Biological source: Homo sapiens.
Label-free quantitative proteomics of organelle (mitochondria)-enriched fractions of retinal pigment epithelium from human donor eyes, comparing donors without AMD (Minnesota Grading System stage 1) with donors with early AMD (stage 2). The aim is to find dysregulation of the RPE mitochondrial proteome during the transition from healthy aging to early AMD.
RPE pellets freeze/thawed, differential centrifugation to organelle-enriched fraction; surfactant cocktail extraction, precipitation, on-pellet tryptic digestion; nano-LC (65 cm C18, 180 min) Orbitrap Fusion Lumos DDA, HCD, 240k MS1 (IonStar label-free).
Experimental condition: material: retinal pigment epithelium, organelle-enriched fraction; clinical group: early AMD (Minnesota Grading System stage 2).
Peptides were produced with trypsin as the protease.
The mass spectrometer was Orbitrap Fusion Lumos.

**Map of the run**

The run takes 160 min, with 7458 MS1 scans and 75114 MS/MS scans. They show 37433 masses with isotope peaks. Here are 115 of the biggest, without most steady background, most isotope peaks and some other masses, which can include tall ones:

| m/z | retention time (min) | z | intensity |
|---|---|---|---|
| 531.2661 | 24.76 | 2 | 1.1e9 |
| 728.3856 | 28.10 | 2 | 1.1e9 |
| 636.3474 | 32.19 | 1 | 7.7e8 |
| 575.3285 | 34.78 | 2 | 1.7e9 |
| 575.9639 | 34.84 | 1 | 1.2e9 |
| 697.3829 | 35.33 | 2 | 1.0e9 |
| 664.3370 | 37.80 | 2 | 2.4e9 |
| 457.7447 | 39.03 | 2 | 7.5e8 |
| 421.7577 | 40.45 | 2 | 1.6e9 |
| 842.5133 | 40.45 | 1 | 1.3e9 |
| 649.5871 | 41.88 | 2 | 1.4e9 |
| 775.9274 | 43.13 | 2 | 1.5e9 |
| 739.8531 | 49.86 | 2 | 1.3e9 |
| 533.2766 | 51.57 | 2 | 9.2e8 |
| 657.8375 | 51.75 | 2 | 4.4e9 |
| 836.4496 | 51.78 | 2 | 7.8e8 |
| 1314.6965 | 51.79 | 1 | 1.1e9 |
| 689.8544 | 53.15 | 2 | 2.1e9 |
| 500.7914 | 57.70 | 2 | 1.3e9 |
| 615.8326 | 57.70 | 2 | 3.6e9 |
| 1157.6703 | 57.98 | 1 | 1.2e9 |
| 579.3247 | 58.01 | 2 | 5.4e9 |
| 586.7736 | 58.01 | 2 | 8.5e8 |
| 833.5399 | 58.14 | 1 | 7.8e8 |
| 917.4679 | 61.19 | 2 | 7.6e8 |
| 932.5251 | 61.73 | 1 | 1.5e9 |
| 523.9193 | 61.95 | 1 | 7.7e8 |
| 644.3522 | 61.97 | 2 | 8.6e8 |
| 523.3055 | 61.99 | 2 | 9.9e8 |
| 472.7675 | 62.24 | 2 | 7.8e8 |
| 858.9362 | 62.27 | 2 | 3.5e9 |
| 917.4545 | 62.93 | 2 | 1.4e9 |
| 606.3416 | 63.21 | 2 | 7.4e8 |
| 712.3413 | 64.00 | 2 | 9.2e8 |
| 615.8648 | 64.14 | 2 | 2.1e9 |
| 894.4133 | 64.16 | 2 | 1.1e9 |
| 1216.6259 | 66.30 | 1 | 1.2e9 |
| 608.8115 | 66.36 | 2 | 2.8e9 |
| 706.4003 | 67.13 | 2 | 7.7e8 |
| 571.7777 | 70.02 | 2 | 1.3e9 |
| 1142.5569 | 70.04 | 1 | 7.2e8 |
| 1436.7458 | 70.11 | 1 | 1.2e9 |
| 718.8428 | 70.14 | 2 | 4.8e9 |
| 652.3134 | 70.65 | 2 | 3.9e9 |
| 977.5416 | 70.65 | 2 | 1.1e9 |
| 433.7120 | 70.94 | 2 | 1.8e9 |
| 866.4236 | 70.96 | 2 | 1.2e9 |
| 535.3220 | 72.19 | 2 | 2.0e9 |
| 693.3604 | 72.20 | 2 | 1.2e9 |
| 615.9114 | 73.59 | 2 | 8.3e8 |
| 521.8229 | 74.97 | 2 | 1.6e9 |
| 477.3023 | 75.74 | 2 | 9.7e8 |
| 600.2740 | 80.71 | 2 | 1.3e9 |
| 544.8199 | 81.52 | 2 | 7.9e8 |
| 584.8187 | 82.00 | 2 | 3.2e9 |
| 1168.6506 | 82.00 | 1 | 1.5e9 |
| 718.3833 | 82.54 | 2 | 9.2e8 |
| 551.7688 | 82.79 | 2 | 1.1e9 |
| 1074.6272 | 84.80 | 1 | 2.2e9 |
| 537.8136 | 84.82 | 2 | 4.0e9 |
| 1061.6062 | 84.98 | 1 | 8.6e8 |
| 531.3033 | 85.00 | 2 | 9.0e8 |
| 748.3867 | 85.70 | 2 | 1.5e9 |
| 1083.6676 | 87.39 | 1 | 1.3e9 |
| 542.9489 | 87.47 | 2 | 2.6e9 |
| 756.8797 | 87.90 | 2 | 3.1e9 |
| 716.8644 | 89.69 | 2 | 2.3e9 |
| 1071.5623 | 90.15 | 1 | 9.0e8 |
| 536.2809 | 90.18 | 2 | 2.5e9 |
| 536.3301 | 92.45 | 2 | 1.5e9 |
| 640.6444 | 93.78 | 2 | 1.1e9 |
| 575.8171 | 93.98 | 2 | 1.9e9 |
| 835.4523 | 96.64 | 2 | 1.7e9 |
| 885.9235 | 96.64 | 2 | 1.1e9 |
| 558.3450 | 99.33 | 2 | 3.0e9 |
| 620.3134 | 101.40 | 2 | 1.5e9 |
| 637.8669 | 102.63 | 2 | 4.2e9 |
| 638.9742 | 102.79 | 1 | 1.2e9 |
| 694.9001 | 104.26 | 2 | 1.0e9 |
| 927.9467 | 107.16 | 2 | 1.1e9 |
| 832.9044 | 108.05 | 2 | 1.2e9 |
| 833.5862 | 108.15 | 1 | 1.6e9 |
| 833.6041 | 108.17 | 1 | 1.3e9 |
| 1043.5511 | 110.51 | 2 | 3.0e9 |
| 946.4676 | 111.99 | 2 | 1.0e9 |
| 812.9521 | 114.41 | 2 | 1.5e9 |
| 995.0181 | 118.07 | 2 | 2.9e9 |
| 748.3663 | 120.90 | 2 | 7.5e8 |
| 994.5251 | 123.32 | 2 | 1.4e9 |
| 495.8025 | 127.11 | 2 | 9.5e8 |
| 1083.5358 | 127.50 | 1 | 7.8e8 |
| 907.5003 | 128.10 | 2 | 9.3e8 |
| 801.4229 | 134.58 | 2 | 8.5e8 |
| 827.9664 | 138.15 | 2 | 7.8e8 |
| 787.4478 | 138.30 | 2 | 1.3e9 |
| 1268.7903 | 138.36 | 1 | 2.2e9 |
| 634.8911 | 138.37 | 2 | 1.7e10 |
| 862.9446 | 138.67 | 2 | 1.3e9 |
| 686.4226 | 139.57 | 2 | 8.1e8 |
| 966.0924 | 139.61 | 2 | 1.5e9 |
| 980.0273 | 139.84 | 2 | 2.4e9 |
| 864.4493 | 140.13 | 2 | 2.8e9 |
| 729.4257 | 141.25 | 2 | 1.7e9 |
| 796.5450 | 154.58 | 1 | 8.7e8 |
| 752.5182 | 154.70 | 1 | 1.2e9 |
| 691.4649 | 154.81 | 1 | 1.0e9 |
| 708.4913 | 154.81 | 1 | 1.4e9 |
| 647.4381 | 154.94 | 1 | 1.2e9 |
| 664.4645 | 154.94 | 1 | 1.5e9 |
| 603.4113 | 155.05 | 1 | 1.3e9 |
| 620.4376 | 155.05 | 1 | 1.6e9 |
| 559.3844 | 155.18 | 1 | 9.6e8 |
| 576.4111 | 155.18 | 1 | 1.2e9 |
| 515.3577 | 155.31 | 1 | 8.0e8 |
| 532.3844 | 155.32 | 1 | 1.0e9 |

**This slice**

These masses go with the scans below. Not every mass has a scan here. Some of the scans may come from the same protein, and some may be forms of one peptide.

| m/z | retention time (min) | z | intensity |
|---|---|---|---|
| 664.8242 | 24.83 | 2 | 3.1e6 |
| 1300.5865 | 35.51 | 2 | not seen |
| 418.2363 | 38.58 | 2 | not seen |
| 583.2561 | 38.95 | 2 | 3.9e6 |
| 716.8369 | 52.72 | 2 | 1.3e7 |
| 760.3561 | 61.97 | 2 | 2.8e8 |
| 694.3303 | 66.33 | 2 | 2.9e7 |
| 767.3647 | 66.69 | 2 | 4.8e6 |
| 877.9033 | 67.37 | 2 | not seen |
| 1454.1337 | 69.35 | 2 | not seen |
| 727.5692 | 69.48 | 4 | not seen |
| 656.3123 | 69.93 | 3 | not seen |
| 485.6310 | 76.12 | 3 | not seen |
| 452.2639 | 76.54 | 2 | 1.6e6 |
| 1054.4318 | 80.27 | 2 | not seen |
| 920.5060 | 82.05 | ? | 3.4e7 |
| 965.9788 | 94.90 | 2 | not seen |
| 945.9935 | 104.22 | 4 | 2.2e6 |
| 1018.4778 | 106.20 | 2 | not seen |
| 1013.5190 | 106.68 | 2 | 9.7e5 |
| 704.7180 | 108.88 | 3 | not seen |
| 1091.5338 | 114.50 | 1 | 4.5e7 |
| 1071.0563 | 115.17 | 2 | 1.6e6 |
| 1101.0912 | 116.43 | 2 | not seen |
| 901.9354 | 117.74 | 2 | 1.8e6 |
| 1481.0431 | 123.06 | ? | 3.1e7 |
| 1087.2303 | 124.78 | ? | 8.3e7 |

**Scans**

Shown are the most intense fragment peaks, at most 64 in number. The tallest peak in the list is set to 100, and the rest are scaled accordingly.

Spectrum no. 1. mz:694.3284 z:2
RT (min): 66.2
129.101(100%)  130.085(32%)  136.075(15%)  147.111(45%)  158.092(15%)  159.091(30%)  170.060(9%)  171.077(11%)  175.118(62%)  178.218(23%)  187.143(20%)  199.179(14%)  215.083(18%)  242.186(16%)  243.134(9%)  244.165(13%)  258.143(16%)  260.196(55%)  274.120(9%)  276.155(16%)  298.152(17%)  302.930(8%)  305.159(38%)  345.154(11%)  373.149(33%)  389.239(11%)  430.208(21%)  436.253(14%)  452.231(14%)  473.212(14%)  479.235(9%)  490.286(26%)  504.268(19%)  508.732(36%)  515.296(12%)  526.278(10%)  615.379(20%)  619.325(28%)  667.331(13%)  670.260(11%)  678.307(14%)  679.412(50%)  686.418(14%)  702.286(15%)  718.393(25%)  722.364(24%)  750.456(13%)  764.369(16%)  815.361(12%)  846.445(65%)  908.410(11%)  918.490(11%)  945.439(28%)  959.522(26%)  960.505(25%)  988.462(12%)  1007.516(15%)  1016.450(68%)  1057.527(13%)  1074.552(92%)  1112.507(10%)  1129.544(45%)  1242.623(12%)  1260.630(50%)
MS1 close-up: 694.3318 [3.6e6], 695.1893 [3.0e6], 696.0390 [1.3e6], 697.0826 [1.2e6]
Annotated peaks: 147.111 -> y1 +K | 276.155 -> y2 +E | 389.239 -> y3 +L | 490.286 -> y4 +T | 619.325 -> y5 +E | 718.393 -> y6 +V | 846.445 -> y7 +Q | 960.505 -> y8 +N | 1057.527 -> y9 +N[-17.0265] | 670.260 -> b6 | 1112.507 -> b10 | 129.101 -> y1-H2O | 130.085 -> y1-NH3 | 258.143 -> y2-H2O
Proposed sequence: C[+57.0215]VAN[-17.0265]NQVETLEK (possible, 60%); alternatively anything else (possible, 40%)
From: Leucine-rich PPR motif-containing protein, mitochondrial (LRPPRC, P42704), if the peptide is right

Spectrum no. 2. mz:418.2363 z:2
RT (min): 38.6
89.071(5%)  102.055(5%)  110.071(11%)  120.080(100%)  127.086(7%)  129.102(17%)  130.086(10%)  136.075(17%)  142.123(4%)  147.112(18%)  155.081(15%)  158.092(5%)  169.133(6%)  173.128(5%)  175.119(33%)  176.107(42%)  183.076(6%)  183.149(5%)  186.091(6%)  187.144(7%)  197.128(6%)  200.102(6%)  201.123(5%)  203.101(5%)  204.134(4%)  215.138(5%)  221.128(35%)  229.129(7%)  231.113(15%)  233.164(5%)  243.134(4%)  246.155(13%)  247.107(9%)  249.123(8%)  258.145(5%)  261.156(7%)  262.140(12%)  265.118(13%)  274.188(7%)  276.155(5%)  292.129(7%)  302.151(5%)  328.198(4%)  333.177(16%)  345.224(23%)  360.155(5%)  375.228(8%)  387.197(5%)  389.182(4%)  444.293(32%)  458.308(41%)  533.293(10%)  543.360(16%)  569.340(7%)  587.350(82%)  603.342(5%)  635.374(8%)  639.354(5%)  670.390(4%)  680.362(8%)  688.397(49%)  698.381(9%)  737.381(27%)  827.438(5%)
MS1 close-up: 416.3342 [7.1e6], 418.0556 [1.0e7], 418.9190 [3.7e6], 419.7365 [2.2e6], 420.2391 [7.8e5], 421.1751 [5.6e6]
Annotated peaks: 175.119 -> y1 +R | 246.155 -> y2 +A | 345.224 -> y3 +V | 458.308 -> y4 +L | 587.350 -> y5 +E | 688.397 -> y6 +T | 249.123 -> b2 +FT | 158.092 -> y1-NH3 | 229.129 -> y2-NH3 | 328.198 -> y3-NH3 | 569.340 -> y5-H2O | 670.390 -> y6-H2O | 231.113 -> b2-H2O | 360.155 -> b3-H2O | 221.128 -> a2 | 215.138 -> internal EL-CO | 243.134 -> internal EL | 102.055 -> immonium E | 120.080 -> immonium F
Proposed sequence: FTELVAR (confident, 99%)
From: Protein-cysteine N-palmitoyltransferase HHAT-like protein (HHATL, Q9HCP6)

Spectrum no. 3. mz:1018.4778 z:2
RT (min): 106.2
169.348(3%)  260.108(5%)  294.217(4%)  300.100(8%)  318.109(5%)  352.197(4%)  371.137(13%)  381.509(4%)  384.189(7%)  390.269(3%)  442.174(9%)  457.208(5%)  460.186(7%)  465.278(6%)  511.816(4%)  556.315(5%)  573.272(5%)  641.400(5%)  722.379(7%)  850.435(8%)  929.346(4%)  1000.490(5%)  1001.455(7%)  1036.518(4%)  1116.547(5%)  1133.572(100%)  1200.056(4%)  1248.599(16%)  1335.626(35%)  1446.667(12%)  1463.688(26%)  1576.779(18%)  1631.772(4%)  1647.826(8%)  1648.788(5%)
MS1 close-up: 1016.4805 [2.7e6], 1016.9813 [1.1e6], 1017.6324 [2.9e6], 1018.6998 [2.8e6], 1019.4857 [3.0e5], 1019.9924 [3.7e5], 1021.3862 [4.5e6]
Annotated peaks: 352.197 -> y2 +YR[+14.0157] | 465.278 -> y3 +L | 722.379 -> y5 +QE | 850.435 -> y6 +Q | 1036.518 -> y7 +W | 1133.572 -> y8 +P | 1248.599 -> y9 +D | 1335.626 -> y10 +S | 1463.688 -> y11 +Q | 1576.779 -> y12 +L | 1647.826 -> y13 +A | 318.109 -> b3 +EGM | 460.186 -> b5 +AA | 573.272 -> b6 +L | 1116.547 -> y8-NH3 | 1446.667 -> y11-NH3 | 300.100 -> b3-H2O | 371.137 -> b4-H2O | 442.174 -> b5-H2O | 260.108 -> internal GMA
Proposed sequence: EGMAALQSDPWQQELYR[+14.0157] (probable, 85%); alternatively anything else (unlikely, 15%)
From: Very long-chain specific acyl-CoA dehydrogenase, mitochondrial (ACADVL, P49748)

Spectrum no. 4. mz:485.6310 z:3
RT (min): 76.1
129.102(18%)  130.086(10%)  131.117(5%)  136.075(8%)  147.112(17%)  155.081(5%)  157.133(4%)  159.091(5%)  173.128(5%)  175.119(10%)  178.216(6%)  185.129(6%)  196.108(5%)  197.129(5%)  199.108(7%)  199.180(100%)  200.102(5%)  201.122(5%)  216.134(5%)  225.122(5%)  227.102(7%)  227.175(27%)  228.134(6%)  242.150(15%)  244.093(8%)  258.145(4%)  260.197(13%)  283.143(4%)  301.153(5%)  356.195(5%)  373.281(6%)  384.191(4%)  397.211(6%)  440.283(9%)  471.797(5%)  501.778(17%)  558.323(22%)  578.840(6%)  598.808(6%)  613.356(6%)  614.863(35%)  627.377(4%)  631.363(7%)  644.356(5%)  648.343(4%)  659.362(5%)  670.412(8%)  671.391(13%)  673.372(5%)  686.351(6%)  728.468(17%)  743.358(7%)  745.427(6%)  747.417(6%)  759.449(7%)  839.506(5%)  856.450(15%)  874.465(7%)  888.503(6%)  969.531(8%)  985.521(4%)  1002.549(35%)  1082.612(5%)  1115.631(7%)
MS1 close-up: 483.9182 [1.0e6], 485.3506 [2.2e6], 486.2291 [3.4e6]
Annotated peaks: 147.112 -> y1 +K | 260.197 -> y2 +L | 373.281 -> y3 +L | 631.363 -> y5 +EE | 888.503 -> y7 +EK | 1002.549 -> y8 +N | 501.778 -> y8(2+) | 1115.631 -> y9 +I | 558.323 -> y9(2+) | 614.863 -> y10(2+) +L | 227.175 -> b2 +LI | 1082.612 -> b9 | 129.102 -> y1-H2O | 130.086 -> y1-NH3 | 613.356 -> y5-H2O | 985.521 -> y8-NH3 | 199.180 -> a2 | 228.134 -> internal IN | 244.093 -> internal NE | 258.145 -> internal EK
Proposed sequence: LILINEKEELLK (confident, 99%)
From: Protein KIBRA (WWC1, Q8IX03)

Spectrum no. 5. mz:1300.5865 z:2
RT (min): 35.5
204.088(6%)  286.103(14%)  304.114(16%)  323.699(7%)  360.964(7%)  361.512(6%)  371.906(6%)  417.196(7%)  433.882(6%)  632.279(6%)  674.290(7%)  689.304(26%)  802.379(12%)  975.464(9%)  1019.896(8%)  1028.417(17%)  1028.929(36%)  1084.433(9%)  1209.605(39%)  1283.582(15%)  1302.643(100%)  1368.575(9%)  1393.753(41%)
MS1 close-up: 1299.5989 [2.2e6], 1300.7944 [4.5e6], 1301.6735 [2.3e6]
Annotated peaks: 417.196 -> b4 | 632.279 -> b7 +GSA | 689.304 -> b8 +G | 802.379 -> b9 +L | 975.464 -> y16-H2O(2+)
Proposed sequence: ISDTGSAGLM[+15.9949]LVEFFAPWC[+57.0215]GHC[+57.0215]K at M+1 (unlikely, 35%); alternatively anything else (likely, 65%)
From: Protein disulfide-isomerase A3 (PDIA3, P30101), if the peptide is right

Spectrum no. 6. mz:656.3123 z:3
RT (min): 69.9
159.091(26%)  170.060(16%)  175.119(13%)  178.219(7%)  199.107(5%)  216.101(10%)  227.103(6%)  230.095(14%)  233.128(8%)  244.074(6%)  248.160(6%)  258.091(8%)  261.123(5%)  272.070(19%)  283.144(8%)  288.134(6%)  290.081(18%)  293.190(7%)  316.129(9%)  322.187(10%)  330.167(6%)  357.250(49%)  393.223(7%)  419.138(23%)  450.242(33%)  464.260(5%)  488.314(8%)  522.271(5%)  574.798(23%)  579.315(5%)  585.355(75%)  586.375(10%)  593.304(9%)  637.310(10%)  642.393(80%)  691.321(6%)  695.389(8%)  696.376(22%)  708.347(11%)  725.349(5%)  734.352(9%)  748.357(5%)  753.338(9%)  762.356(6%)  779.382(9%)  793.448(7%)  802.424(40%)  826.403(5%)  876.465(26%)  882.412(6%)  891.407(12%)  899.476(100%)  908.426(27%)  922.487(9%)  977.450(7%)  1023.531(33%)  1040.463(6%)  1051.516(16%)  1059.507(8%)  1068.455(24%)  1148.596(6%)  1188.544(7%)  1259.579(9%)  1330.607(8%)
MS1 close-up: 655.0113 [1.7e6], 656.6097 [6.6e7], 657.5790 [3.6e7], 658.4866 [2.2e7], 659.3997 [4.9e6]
Annotated peaks: 175.119 -> y1 +R | 488.314 -> y4 +SLI | 293.190 -> y5(2+) +P | 642.393 -> y6 +G | 802.424 -> y7 +C[+57.0215] | 899.476 -> y8 +P | 450.242 -> y8(2+) | 1059.507 -> y9 +C[+57.0215] | 1188.544 -> y10 +E | 1259.579 -> y11 +A | 826.403 -> y15(2+) | 316.129 -> b2 +WE | 637.310 -> b5 +ALH | 708.347 -> b6 +A | 779.382 -> b7 +A | 908.426 -> b8 +E | 1068.455 -> b9 +C[+57.0215] | 882.412 -> y16-NH3(2+) | 288.134 -> a2 | 1040.463 -> a9 | 230.095 -> internal C[+57.0215]P-CO | 258.091 -> internal C[+57.0215]P | 272.070 -> internal EC[+57.0215]-H2O | 290.081 -> internal EC[+57.0215] | 322.187 -> internal ALH | 393.223 -> internal ALHA | 159.091 -> immonium W
Proposed sequence: WEALHAAEC[+57.0215]PC[+57.0215]GPSLIR (confident, 99%)
From: Holocytochrome c-type synthase (HCCS, P53701)

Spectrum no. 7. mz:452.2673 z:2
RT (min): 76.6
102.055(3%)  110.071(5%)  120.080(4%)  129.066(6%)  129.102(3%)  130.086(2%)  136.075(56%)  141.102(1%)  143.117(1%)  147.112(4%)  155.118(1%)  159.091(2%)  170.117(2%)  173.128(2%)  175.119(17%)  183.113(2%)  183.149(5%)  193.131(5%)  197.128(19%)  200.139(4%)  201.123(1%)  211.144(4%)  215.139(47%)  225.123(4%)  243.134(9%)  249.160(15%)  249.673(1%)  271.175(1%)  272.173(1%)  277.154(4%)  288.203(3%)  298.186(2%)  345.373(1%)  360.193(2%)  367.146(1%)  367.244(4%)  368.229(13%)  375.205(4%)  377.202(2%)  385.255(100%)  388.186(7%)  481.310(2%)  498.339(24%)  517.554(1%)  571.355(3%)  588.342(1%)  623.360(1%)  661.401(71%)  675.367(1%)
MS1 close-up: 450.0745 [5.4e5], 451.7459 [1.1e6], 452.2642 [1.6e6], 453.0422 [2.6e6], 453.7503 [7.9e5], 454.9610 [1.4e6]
Annotated peaks: 175.119 -> y1 +R | 288.203 -> y2 +I | 385.255 -> y3 +P | 498.339 -> y4 +L | 249.673 -> y4(2+) | 661.401 -> y5 +Y | 243.134 -> b2 +EI | 271.175 -> y2-NH3 | 367.244 -> y3-H2O | 368.229 -> y3-NH3 | 481.310 -> y4-NH3 | 225.123 -> b2-H2O | 388.186 -> b3-H2O | 102.055 -> a1 | 215.139 -> a2 | 183.149 -> internal LP-CO | 211.144 -> internal LP | 249.160 -> internal IY-CO | 277.154 -> internal IY | 136.075 -> immonium Y
Proposed sequence: EIYLPIR (confident, 99%)
From: Inactive hydroxysteroid dehydrogenase-like protein 1 (HSDL1, Q3SXM5)

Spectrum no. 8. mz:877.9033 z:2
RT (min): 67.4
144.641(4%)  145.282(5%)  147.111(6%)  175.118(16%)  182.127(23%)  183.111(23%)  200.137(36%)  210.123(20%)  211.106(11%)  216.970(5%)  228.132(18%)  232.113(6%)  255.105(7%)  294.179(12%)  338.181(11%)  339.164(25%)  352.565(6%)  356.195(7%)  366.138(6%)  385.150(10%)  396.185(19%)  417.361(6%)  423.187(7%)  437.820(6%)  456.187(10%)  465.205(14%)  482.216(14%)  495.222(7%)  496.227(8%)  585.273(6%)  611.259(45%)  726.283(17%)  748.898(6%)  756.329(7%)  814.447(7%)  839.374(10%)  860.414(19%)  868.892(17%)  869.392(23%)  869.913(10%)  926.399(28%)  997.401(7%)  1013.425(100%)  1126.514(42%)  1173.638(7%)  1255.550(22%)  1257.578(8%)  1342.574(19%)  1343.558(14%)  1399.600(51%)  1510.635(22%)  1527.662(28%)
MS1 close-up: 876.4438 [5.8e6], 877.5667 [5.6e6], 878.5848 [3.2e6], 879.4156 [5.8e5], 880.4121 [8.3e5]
Annotated peaks: 175.118 -> y1 +R | 482.216 -> y3 +FC[+57.0215] | 611.259 -> y4 +E | 726.283 -> y5 +D | 839.374 -> y6 +I | 926.399 -> y7 +S | 1013.425 -> y8 +S | 1126.514 -> y9 +I | 1255.550 -> y10 +E | 1342.574 -> y11 +S | 1399.600 -> y12 +G | 1527.662 -> y13 +Q | 228.132 -> b2 +QV | 356.195 -> b3 +Q | 1510.635 -> y13-NH3 | 210.123 -> b2-H2O | 211.106 -> b2-NH3 | 338.181 -> b3-H2O | 339.164 -> b3-NH3 | 396.185 -> b4-NH3 | 200.137 -> a2 | 868.892 -> parent-H2O(2+) | 869.392 -> parent-NH3(2+)
Proposed sequence: QVQGSEISSIDEFC[+57.0215]R (confident, 99%)
From: Vacuolar protein sorting-associated protein 28 homolog (VPS28, Q9UK41)

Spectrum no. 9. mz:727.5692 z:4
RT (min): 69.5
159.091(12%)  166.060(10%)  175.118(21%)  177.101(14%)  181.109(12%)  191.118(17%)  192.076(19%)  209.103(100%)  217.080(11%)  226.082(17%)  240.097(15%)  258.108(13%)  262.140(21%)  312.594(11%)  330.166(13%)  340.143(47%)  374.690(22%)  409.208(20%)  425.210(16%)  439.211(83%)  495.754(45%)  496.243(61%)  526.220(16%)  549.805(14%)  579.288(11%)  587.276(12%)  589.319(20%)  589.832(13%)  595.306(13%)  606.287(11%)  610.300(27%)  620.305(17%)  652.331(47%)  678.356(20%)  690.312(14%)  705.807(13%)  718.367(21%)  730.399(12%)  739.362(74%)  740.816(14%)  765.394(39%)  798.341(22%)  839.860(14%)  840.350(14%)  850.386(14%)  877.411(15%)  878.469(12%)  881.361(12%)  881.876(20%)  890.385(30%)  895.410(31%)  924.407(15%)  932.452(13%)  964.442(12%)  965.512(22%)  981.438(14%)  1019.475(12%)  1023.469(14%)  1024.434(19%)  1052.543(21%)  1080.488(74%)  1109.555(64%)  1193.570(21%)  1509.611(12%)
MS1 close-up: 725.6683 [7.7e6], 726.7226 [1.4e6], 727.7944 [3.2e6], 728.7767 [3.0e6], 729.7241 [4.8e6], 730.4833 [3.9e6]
Annotated peaks: 262.140 -> y2 +DK | 409.208 -> y3 +F | 496.243 -> y4 +S | 595.306 -> y5 +V | 652.331 -> y6 +G | 739.362 -> y7 +S | 606.287 -> y11(2+) | 209.103 -> b2 +AH | 340.143 -> b3 +M | 526.220 -> b4 +W | 740.816 -> b12(2+) | 798.341 -> b13(2+) +D | 850.386 -> y8-NH3 | 425.210 -> y8-H2O(2+) | 964.442 -> y9-NH3 | 705.807 -> y13-NH3(2+) | 839.860 -> b14-H2O(2+) | 840.350 -> b14-NH3(2+) | 890.385 -> b15-H2O(2+) | 181.109 -> a2 | 159.091 -> immonium W
Proposed sequence: AHMWFDNQIHEADTTENQSGVSFDK (confident, 99%)
From: Sodium/potassium-transporting ATPase subunit alpha-1 (ATP1A1, P05023)

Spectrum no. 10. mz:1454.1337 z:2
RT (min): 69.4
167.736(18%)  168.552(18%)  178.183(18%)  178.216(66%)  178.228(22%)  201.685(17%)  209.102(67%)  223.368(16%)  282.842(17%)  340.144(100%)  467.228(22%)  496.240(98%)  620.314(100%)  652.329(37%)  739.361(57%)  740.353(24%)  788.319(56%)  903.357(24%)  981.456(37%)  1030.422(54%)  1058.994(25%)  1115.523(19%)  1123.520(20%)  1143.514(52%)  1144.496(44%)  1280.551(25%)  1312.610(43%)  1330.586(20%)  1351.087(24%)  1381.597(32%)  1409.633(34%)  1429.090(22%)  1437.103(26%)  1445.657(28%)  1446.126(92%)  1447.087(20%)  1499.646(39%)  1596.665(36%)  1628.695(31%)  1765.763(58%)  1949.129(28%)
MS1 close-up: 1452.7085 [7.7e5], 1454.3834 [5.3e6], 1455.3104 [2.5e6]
Same neutral mass as scan 9, in a different charge state and at about the same time. Shared peaks include scan 9's b2, b3, y4, y6 and y7.
Annotated peaks: 496.240 -> y4 | 652.329 -> y6 +GV | 739.361 -> y7 +S | 981.456 -> y9 +NQ | 1312.610 -> y12 +TTE | 209.102 -> b2 +AH | 340.144 -> b3 +M | 788.319 -> b6 +WFD | 1030.422 -> b8 +NQ | 1143.514 -> b9 +I | 1280.551 -> b10 +H | 1409.633 -> b11 +E
Proposed sequence: AHMWFDNQIHEADTTENQSGVSFDK (confident, 99%)
From: Sodium/potassium-transporting ATPase subunit alpha-1 (ATP1A1, P05023)

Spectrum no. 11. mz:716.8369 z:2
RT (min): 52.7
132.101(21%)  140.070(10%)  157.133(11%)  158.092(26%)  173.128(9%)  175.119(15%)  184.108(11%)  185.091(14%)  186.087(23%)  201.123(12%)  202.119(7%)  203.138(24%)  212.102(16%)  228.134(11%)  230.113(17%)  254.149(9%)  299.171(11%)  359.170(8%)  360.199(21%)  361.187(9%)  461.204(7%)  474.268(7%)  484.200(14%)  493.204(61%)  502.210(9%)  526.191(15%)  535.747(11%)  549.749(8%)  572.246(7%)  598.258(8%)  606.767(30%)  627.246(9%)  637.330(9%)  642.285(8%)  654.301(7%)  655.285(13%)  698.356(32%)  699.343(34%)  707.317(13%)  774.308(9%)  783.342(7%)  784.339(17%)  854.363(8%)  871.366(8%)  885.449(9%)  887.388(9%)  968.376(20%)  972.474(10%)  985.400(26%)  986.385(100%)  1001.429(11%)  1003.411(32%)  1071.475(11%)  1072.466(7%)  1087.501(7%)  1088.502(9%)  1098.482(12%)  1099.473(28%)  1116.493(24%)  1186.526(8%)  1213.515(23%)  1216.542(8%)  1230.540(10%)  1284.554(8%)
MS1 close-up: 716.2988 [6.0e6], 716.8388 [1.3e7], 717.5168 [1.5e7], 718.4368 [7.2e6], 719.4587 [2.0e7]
Annotated peaks: 132.101 -> y1 +I | 203.138 -> y2 +A | 230.113 -> b2 +QT | 1003.411 -> b9 | 502.210 -> b9(2+) | 1116.493 -> b10 +I | 1230.540 -> b11 +N | 299.171 -> y3-H2O | 1186.526 -> y11-NH3 | 212.102 -> b2-H2O | 359.170 -> b3-H2O | 461.204 -> b4-NH3 | 654.301 -> b6-H2O | 655.285 -> b6-NH3 | 783.342 -> b7-H2O | 871.366 -> b8-NH3 | 985.400 -> b9-H2O | 986.385 -> b9-NH3 | 493.204 -> b9-H2O(2+) | 1098.482 -> b10-H2O | 1099.473 -> b10-NH3 | 549.749 -> b10-H2O(2+) | 1213.515 -> b11-NH3 | 606.767 -> b11-H2O(2+) | 1284.554 -> b12-NH3 | 642.285 -> b12-H2O(2+) | 202.119 -> a2 | 1088.502 -> a10 | 158.092 -> internal NA-CO | 186.087 -> internal NA | 228.134 -> internal IN
Proposed sequence: QTFTGHESDINAI (probable, 90%)
From: Guanine nucleotide-binding protein G(I)/G(S)/G(T) subunit beta-1 (GNB1, P62873) (or a close relative)

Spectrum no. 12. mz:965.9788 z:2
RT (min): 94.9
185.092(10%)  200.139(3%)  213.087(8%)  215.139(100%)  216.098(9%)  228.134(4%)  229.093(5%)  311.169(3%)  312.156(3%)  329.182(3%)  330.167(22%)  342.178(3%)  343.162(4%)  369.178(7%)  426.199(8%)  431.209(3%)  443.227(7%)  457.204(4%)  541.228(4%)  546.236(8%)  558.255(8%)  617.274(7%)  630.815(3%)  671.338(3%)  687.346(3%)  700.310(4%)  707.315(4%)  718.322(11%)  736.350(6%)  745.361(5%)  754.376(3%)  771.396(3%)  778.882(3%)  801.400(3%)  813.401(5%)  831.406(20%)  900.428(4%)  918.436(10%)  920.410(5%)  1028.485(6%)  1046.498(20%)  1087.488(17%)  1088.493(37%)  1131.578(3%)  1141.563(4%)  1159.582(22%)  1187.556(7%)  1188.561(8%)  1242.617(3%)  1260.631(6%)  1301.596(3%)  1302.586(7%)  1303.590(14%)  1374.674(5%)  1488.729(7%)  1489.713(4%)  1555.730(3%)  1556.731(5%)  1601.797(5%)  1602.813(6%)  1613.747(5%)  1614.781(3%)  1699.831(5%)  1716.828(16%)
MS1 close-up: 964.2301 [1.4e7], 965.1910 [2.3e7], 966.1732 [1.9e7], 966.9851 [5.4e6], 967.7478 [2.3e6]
Annotated peaks: 215.139 -> y2 +PV | 330.167 -> y3 +D | 671.338 -> y6 +NNI | 200.139 -> b2 +KA | 431.209 -> b4 +C[+57.0215]A | 546.236 -> b5 +D | 617.274 -> b6 +A | 718.322 -> b7 +T | 831.406 -> b8 +L | 918.436 -> b9 +S | 1046.498 -> b10 +Q | 1159.582 -> b11 +I | 1260.631 -> b12 +T | 630.815 -> b12(2+) | 1374.674 -> b13 +N | 1488.729 -> b14 +N | 1601.797 -> b15 +I | 801.400 -> b15(2+) | 1716.828 -> b16 +D | 312.156 -> y3-H2O | 754.376 -> y7-H2O | 700.310 -> b7-H2O | 813.401 -> b8-H2O | 900.428 -> b9-H2O | 1028.485 -> b10-H2O | 1141.563 -> b11-H2O | 1242.617 -> b12-H2O | 736.350 -> b14-NH3(2+) | 185.092 -> internal DP-CO | 213.087 -> internal DP | 216.098 -> internal SQ | 228.134 -> internal NI | 229.093 -> internal NN | 329.182 -> internal LSQ | 342.178 -> internal NNI | 343.162 -> internal NID | 443.227 -> internal ITNN | 457.204 -> internal NNID | 1602.813 -> b15 M+1
Proposed sequence: KAC[+57.0215]ADATLSQITNNIDPV (confident, 99%)
From: Guanine nucleotide-binding protein G(I)/G(S)/G(T) subunit beta-1 (GNB1, P62873)

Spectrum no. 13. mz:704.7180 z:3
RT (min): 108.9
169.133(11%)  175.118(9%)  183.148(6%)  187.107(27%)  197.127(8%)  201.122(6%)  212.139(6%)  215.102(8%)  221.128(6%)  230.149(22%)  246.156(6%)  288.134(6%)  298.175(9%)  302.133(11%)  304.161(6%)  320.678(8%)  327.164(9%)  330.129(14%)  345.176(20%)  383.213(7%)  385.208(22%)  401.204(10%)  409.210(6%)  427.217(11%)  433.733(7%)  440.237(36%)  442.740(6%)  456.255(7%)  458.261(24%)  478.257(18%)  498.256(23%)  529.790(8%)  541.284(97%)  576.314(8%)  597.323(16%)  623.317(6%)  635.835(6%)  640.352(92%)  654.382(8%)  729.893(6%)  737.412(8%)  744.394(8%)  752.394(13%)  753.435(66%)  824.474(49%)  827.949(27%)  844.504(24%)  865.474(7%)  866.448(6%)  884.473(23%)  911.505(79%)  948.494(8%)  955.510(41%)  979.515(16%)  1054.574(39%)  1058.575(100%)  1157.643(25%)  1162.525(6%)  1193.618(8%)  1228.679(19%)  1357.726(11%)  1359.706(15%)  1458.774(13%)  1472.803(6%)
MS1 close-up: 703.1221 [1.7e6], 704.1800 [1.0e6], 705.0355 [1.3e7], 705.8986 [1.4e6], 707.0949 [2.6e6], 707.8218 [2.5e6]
Annotated peaks: 175.118 -> y1 +R | 246.156 -> y2 +A | 383.213 -> y3 +H | 440.237 -> y4 +G | 541.284 -> y5 +T | 640.352 -> y6 +V | 320.678 -> y6(2+) | 753.435 -> y7 +L | 824.474 -> y8 +A | 911.505 -> y9 +S | 456.255 -> y9(2+) | 1058.575 -> y10 +F | 529.790 -> y10(2+) | 1157.643 -> y11 +V | 1228.679 -> y12 +A | 1357.726 -> y13 +E | 1458.774 -> y14 +T | 729.893 -> y14(2+) | 827.949 -> y16(2+) +PV | 230.149 -> b2 +TK | 345.176 -> b3 +D | 458.261 -> b4 +L | 654.382 -> b6 +PV | 884.473 -> b8 +TE | 442.740 -> b8(2+) | 955.510 -> b9 +A | 478.257 -> b9(2+) | 1054.574 -> b10 +V | 1359.706 -> b13 +FSA | 1472.803 -> b14 +L | 865.474 -> b17(2+) +VTG | 212.139 -> b2-H2O | 327.164 -> b3-H2O | 737.412 -> b7-H2O | 433.733 -> b8-H2O(2+) | 635.835 -> b12-H2O(2+) | 169.133 -> internal PV-CO | 197.127 -> internal PV | 201.122 -> internal VT | 298.175 -> internal PVT | 302.133 -> internal TEA | 401.204 -> internal VTEA | 427.217 -> internal PVTE | 498.256 -> internal PVTEA | 597.323 -> internal PVTEAV
Proposed sequence: TKDLPVTEAVFSALVTGHAR (confident, 99%)
From: Leucine-rich PPR motif-containing protein, mitochondrial (LRPPRC, P42704)

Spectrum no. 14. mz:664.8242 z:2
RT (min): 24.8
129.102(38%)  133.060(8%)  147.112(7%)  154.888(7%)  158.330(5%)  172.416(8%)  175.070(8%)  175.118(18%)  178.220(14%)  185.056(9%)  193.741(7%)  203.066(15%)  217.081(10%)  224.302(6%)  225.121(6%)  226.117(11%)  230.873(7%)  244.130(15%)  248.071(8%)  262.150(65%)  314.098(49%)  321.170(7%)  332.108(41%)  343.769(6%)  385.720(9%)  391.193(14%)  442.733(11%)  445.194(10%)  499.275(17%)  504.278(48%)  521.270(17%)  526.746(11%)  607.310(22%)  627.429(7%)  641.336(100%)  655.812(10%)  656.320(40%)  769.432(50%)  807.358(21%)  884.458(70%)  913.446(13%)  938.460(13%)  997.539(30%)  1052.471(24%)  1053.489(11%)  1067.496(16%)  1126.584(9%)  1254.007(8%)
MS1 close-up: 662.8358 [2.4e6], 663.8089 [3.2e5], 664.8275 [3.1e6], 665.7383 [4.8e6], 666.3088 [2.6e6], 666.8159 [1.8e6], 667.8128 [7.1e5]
Annotated peaks: 175.118 -> y1 +R | 262.150 -> y2 +S | 391.193 -> y3 +E | 504.278 -> y4 +L | 641.336 -> y5 +H | 321.170 -> y5(2+) | 769.432 -> y6 +K | 884.458 -> y7 +D | 442.733 -> y7(2+) | 997.539 -> y8 +L | 499.275 -> y8(2+) | 1126.584 -> y9 +E | 607.310 -> y10(2+) +S | 203.066 -> b2 +DS | 332.108 -> b3 +E | 445.194 -> b4 +L | 938.460 -> b8 | 1067.496 -> b9 +E | 185.056 -> b2-H2O | 314.098 -> b3-H2O | 807.358 -> b7-H2O | 175.070 -> a2 | 655.812 -> parent-H2O(2+) | 217.081 -> internal SE | 244.130 -> internal DK
Proposed sequence: DSELDKHLESR (confident, 99%)
From: Protein phosphatase 1B (PPM1B, O75688)

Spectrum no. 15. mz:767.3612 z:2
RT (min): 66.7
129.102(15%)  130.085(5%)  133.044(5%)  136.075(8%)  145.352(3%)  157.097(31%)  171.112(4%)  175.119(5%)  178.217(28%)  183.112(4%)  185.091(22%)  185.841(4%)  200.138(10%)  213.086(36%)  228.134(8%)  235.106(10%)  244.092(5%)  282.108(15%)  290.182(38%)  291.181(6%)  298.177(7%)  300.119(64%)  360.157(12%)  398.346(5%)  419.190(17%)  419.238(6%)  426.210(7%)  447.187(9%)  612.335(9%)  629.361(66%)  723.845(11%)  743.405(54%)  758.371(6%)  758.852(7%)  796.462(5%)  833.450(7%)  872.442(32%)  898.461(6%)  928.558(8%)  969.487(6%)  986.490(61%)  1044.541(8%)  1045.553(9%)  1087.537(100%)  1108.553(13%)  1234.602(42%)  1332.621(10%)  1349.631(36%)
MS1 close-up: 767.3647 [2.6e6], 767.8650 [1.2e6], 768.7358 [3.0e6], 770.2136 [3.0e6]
Annotated peaks: 175.119 -> y1 +R | 629.361 -> y5 | 743.405 -> y6 +N | 872.442 -> y7 +E | 986.490 -> y8 +N | 1087.537 -> y9 +T | 1234.602 -> y10 +F | 1349.631 -> y11 +D | 723.845 -> y12(2+) +P | 185.091 -> b2 +SP | 300.119 -> b3 +D | 447.187 -> b4 +F | 612.335 -> y5-NH3 | 282.108 -> b3-H2O | 157.097 -> a2 | 419.190 -> a4 | 758.852 -> parent-NH3(2+) | 213.086 -> internal PD | 244.092 -> internal NE | 360.157 -> internal PDF
Proposed sequence: SPDFTNENPLE[+14.0157]TR (possible, 40%); alternatively SPDFTNENPLETR[+14.0157] (unlikely, 35%); alternatively anything else (unlikely, 25%)
Localization is not certain.
From: Sodium/potassium-transporting ATPase subunit alpha-1 (ATP1A1, P05023), if the peptide is right

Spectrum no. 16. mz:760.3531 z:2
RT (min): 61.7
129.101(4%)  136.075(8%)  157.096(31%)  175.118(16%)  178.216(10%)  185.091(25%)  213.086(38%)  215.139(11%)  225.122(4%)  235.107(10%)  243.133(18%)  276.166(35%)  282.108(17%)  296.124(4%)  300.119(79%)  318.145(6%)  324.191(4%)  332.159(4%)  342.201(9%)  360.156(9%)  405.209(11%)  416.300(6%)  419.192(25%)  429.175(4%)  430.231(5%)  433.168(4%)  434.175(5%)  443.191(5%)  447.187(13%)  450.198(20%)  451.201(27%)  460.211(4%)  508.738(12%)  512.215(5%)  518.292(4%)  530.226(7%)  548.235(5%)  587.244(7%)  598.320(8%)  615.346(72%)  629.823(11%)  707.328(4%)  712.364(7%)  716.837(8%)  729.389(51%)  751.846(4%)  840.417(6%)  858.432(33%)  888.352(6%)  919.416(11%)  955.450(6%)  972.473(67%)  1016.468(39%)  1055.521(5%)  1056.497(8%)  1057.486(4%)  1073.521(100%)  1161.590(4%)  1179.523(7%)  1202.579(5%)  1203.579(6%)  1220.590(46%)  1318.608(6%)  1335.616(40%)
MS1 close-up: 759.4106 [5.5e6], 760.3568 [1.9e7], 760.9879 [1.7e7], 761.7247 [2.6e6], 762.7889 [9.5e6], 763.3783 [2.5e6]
Annotated peaks: 175.118 -> y1 +R | 276.166 -> y2 +T | 405.209 -> y3 +E | 518.292 -> y4 +L | 615.346 -> y5 +P | 729.389 -> y6 +N | 858.432 -> y7 +E | 972.473 -> y8 +N | 1073.521 -> y9 +T | 1220.590 -> y10 +F | 1335.616 -> y11 +D | 716.837 -> y12(2+) +P | 185.091 -> b2 +SP | 300.119 -> b3 +D | 447.187 -> b4 +F | 548.235 -> b5 +T | 598.320 -> y5-NH3 | 712.364 -> y6-NH3 | 840.417 -> y7-H2O | 955.450 -> y8-NH3 | 1056.497 -> y9-NH3 | 1202.579 -> y10-H2O | 282.108 -> b3-H2O | 429.175 -> b4-H2O | 530.226 -> b5-H2O | 157.096 -> a2 | 419.192 -> a4 | 751.846 -> parent-NH3(2+) | 213.086 -> internal PD | 215.139 -> internal LE-CO | 225.122 -> internal LE-H2O | 243.133 -> internal LE | 360.156 -> internal PDF | 1203.579 -> y10-H2O M+1
Proposed sequence: SPDFTNENPLETR (confident, 99%)
From: Sodium/potassium-transporting ATPase subunit alpha-1 (ATP1A1, P05023)

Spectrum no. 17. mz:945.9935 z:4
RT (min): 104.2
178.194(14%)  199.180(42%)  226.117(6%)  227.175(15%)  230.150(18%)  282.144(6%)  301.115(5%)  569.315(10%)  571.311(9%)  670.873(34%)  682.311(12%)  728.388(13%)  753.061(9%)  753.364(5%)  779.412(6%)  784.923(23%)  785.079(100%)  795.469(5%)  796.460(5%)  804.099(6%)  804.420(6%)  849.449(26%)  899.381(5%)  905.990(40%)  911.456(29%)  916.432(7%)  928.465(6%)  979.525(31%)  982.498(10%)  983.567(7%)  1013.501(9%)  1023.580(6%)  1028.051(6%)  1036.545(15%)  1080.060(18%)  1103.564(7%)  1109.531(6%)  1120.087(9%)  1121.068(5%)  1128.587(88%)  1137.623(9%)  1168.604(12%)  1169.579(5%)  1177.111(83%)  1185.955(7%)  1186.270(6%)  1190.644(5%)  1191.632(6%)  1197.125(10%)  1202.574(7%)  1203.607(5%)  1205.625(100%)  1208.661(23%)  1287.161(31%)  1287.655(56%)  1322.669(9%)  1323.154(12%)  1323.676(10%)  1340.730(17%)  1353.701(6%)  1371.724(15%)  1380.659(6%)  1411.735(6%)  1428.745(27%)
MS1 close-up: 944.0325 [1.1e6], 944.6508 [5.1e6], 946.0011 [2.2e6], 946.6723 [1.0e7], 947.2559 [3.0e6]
Annotated peaks: 1340.730 -> y13 | 670.873 -> y13(2+) | 728.388 -> y14(2+) +D | 784.923 -> y15(2+) +I | 849.449 -> y16(2+) +E | 905.990 -> y17(2+) +L | 979.525 -> y18(2+) +F | 1036.545 -> y19(2+) +N | 1080.060 -> y20(2+) +S | 1128.587 -> y21(2+) +P | 1177.111 -> y22(2+) +P | 785.079 -> y22(3+) | 1205.625 -> y23(2+) +G | 1287.161 -> y24(2+) +Y | 1322.669 -> y25(2+) +A | 227.175 -> b2 +LI | 795.469 -> b7 | 1137.623 -> b10 +LND | 569.315 -> b10(2+) | 1208.661 -> b11 +A | 1371.724 -> b12 +Y | 1428.745 -> b13 +G | 1168.604 -> y22-NH3(2+) | 1190.644 -> b11-H2O | 1191.632 -> b11-NH3 | 1353.701 -> b12-H2O | 199.180 -> a2 | 226.117 -> internal PQ | 230.150 -> internal TK | 282.144 -> internal PPS | 301.115 -> internal NDA | 682.311 -> internal PQNLND | 1287.655 -> y24(2+) M+1
Proposed sequence: LITKPQNLNDAYGPPSNFLEIDVSNPQTVGVGR[+14.0157]GR (unlikely, 30%); alternatively anything else (likely, 70%)
From: Sorting nexin-3 (SNX3, O60493), if the peptide is right

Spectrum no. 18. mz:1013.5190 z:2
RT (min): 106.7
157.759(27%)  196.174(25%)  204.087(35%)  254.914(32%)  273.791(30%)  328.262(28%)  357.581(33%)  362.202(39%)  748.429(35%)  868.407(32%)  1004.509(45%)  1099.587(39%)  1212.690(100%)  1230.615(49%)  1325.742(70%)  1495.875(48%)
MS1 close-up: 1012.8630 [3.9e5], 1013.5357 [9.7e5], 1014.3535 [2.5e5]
Annotated peaks: 362.202 -> y3 +TNK | 1099.587 -> y9 | 1212.690 -> y10 +L | 1495.875 -> y13 +GII | 748.429 -> y13(2+) | 1230.615 -> b11 | 1004.509 -> parent-H2O(2+)
Proposed sequence: DDNGEGIILFRPSHLTNK (probable, 90%)
From: Protein disulfide-isomerase A3 (PDIA3, P30101)

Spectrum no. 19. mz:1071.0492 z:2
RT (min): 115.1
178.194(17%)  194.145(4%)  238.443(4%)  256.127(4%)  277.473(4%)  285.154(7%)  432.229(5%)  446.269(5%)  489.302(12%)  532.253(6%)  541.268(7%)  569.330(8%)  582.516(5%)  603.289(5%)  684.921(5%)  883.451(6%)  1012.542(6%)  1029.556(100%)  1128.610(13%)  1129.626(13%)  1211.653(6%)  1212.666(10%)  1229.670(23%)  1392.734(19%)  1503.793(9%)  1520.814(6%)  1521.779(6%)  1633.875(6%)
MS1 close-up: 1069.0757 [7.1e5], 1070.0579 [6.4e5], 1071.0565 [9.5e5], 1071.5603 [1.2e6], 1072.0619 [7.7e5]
Annotated peaks: 489.302 -> y4 | 1029.556 -> y10 | 1229.670 -> y12 +TV | 1392.734 -> y13 +Y | 1633.875 -> y15 +LQ | 1211.653 -> y12-H2O | 603.289 -> b6-H2O | 256.127 -> internal PGT
Proposed sequence: ATGMFLQYTVPGTEGVTQLK (probable, 90%)
From: Zinc finger FYVE domain-containing protein 21 (ZFYVE21, Q9BQ24)

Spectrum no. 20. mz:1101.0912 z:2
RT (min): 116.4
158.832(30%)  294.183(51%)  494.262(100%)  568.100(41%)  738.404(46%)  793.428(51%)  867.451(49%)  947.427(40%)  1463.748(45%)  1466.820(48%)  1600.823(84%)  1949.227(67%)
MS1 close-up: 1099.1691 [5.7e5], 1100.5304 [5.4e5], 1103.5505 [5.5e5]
Annotated peaks: 494.262 -> y4 | 793.428 -> y7 +GNK | 1463.748 -> y13 | 1600.823 -> y14 +H | 738.404 -> b7 | 867.451 -> b8 +E
Proposed sequence: LSSSIIHEIDSILGNKPYSK (probable, 90%)
From: Voltage-gated potassium channel subunit beta-2 (KCNAB2, Q13303)

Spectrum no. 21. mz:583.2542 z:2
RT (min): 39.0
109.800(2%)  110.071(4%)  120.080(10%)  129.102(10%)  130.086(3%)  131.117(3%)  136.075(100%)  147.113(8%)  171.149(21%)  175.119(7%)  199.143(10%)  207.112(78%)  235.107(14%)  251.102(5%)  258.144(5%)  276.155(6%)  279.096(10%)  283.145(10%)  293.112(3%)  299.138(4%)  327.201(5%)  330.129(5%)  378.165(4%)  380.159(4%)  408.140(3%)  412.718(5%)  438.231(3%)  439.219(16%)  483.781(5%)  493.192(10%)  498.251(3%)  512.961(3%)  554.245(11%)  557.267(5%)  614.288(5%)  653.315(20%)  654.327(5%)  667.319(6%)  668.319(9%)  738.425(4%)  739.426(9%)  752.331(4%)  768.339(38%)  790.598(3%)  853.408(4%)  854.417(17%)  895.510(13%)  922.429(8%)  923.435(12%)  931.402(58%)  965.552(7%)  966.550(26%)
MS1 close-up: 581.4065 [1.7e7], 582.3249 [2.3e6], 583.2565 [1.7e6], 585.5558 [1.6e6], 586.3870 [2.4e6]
Annotated peaks: 147.113 -> y1 +K | 276.155 -> y2 +E | 439.219 -> y3 +Y | 554.245 -> y4 +D | 653.315 -> y5 +V | 768.339 -> y6 +D | 931.402 -> y7 +Y | 235.107 -> b2 +AY | 129.102 -> y1-H2O | 130.086 -> y1-NH3 | 258.144 -> y2-H2O | 380.159 -> b3-H2O | 207.112 -> a2 | 251.102 -> internal YD-CO | 279.096 -> internal YD | 293.112 -> internal YE | 330.129 -> internal DVD | 378.165 -> internal YDV | 408.140 -> internal DYE | 493.192 -> internal YDVD | 136.075 -> immonium Y
Proposed sequence: AYYDVDYEK (confident, 99%)
From: Protein disulfide-isomerase A3 (PDIA3, P30101)

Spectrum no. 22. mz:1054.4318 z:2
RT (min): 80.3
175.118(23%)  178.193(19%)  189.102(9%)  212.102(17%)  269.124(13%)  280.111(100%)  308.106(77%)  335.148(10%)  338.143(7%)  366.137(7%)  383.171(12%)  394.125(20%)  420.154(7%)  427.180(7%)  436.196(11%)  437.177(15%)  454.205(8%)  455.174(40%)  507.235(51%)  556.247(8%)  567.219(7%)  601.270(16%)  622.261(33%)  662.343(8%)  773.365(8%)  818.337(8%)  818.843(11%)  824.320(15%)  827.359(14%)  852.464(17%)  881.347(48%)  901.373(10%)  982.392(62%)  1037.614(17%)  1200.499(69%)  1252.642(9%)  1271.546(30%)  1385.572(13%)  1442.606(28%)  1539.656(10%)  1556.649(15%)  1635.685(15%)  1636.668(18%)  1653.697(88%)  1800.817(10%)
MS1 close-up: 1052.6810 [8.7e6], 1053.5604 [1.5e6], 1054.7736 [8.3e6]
Annotated peaks: 175.118 -> y1 +R | 335.148 -> y2 +C[+57.0215] | 436.196 -> y3 +T | 507.235 -> y4 +A | 622.261 -> y5 +D | 824.320 -> y7 +SD | 881.347 -> y8 +G | 982.392 -> y9 +T | 1200.499 -> y11 +FA | 1271.546 -> y12 +A | 1385.572 -> y13 +N | 1442.606 -> y14 +G | 1556.649 -> y15 +N | 1653.697 -> y16 +P | 827.359 -> y16(2+) | 308.106 -> b2 +C[+57.0215]F | 455.174 -> b3 +F | 1635.685 -> y16-H2O | 1636.668 -> y16-NH3 | 818.337 -> y16-H2O(2+) | 818.843 -> y16-NH3(2+) | 280.111 -> a2 | 427.180 -> a3 | 212.102 -> internal PN | 269.124 -> internal PNG | 383.171 -> internal PNGN | 454.205 -> internal PNGNA | 601.270 -> internal PNGNAF
Proposed sequence: C[+57.0215]FFPNGNAFATGSDDATC[+57.0215]R (confident, 99%)
From: Guanine nucleotide-binding protein G(I)/G(S)/G(T) subunit beta-1 (GNB1, P62873)

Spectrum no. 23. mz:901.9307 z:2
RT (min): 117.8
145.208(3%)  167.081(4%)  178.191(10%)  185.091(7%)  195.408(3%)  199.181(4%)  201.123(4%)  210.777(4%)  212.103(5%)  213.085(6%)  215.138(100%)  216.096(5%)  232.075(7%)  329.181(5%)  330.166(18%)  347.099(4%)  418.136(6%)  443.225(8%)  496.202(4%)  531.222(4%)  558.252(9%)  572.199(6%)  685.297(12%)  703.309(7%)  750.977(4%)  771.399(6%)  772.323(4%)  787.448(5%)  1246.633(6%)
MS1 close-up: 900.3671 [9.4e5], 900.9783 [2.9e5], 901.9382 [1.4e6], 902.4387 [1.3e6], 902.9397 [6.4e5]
Relative to scan 12, the neutral mass is about 128.10 Da lighter. Recurring here: that scan's y2 and y3. Moved by the same mass: that scan's b5 to 418.136 (b4 here), b8 to 703.309 (b7 here).
Annotated peaks: 215.138 -> y2 +PV | 330.166 -> y3 +D | 232.075 -> b2 +AC[+57.0215] | 418.136 -> b4 +AD | 703.309 -> b7 +ATL | 685.297 -> b7-H2O | 772.323 -> b8-H2O | 185.091 -> internal DP-CO | 201.123 -> internal LS | 213.085 -> internal DP | 216.096 -> internal SQ | 329.181 -> internal LSQ | 347.099 -> internal C[+57.0215]AD | 443.225 -> internal ITNN
Proposed sequence: AC[+57.0215]ADATLSQITNNIDPV (probable, 90%)
From: Guanine nucleotide-binding protein G(I)/G(S)/G(T) subunit beta-1 (GNB1, P62873)

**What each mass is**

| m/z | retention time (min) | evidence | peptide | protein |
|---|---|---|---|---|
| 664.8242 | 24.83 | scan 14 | DSELDKHLESR | PPM1B |
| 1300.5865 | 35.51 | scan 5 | ISDTGSAGLM[+15.9949]LVEFFAPWC[+57.0215]GHC[+57.0215]K at M+1 (only a guess) | PDIA3, if the peptide is right |
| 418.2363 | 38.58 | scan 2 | FTELVAR | HHATL |
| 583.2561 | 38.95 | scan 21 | AYYDVDYEK | PDIA3 |
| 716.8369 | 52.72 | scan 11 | QTFTGHESDINAI | GNB1 (or a close relative) |
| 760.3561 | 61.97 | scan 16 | SPDFTNENPLETR | ATP1A1 |
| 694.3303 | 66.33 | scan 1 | C[+57.0215]VAN[-17.0265]NQVETLEK (uncertain) | LRPPRC, if the peptide is right |
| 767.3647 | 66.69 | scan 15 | SPDFTNENPLE[+14.0157]TR (only a guess) | ATP1A1, if the peptide is right |
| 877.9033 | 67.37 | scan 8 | QVQGSEISSIDEFC[+57.0215]R | VPS28 |
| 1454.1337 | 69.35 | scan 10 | AHMWFDNQIHEADTTENQSGVSFDK | ATP1A1 |
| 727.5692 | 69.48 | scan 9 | AHMWFDNQIHEADTTENQSGVSFDK | ATP1A1 |
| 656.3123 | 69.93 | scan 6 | WEALHAAEC[+57.0215]PC[+57.0215]GPSLIR | HCCS |
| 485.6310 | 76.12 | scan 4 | LILINEKEELLK | WWC1 |
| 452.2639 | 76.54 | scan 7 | EIYLPIR | HSDL1 |
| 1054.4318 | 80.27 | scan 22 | C[+57.0215]FFPNGNAFATGSDDATC[+57.0215]R | GNB1 |
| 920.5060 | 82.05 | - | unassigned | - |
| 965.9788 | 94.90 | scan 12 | KAC[+57.0215]ADATLSQITNNIDPV | GNB1 |
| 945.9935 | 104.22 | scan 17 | LITKPQNLNDAYGPPSNFLEIDVSNPQTVGVGR[+14.0157]GR (only a guess) | SNX3, if the peptide is right |
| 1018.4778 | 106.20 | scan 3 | EGMAALQSDPWQQELYR[+14.0157] | ACADVL |
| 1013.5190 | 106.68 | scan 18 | DDNGEGIILFRPSHLTNK | PDIA3 |
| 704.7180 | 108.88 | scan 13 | TKDLPVTEAVFSALVTGHAR | LRPPRC |
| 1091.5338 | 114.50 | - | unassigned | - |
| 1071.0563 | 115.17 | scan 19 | ATGMFLQYTVPGTEGVTQLK | ZFYVE21 |
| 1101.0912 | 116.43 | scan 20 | LSSSIIHEIDSILGNKPYSK | KCNAB2 |
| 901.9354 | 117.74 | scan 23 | AC[+57.0215]ADATLSQITNNIDPV | GNB1 |
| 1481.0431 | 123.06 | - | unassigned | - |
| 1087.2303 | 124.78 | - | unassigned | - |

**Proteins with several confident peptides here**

- Scans 9, 10 and 16: 2 peptides of Sodium/potassium-transporting ATPase subunit alpha-1 (ATP1A1, P05023). These scans cover residues 228-240 and 389-413 of its 1023 residues. Scan 15 may belong here too.
- Scans 11, 12, 22 and 23: 4 peptides of Guanine nucleotide-binding protein G(I)/G(S)/G(T) subunit beta-1 (GNB1, P62873). These scans cover residues 23-40 and 220-251 of its 340 residues. 1 of the peptides could also come from a close relative.
- Scans 18 and 21: 2 peptides of Protein disulfide-isomerase A3 (PDIA3, P30101). These scans cover residues 197-214 and 263-271 of its 505 residues. Scan 5 may belong here too.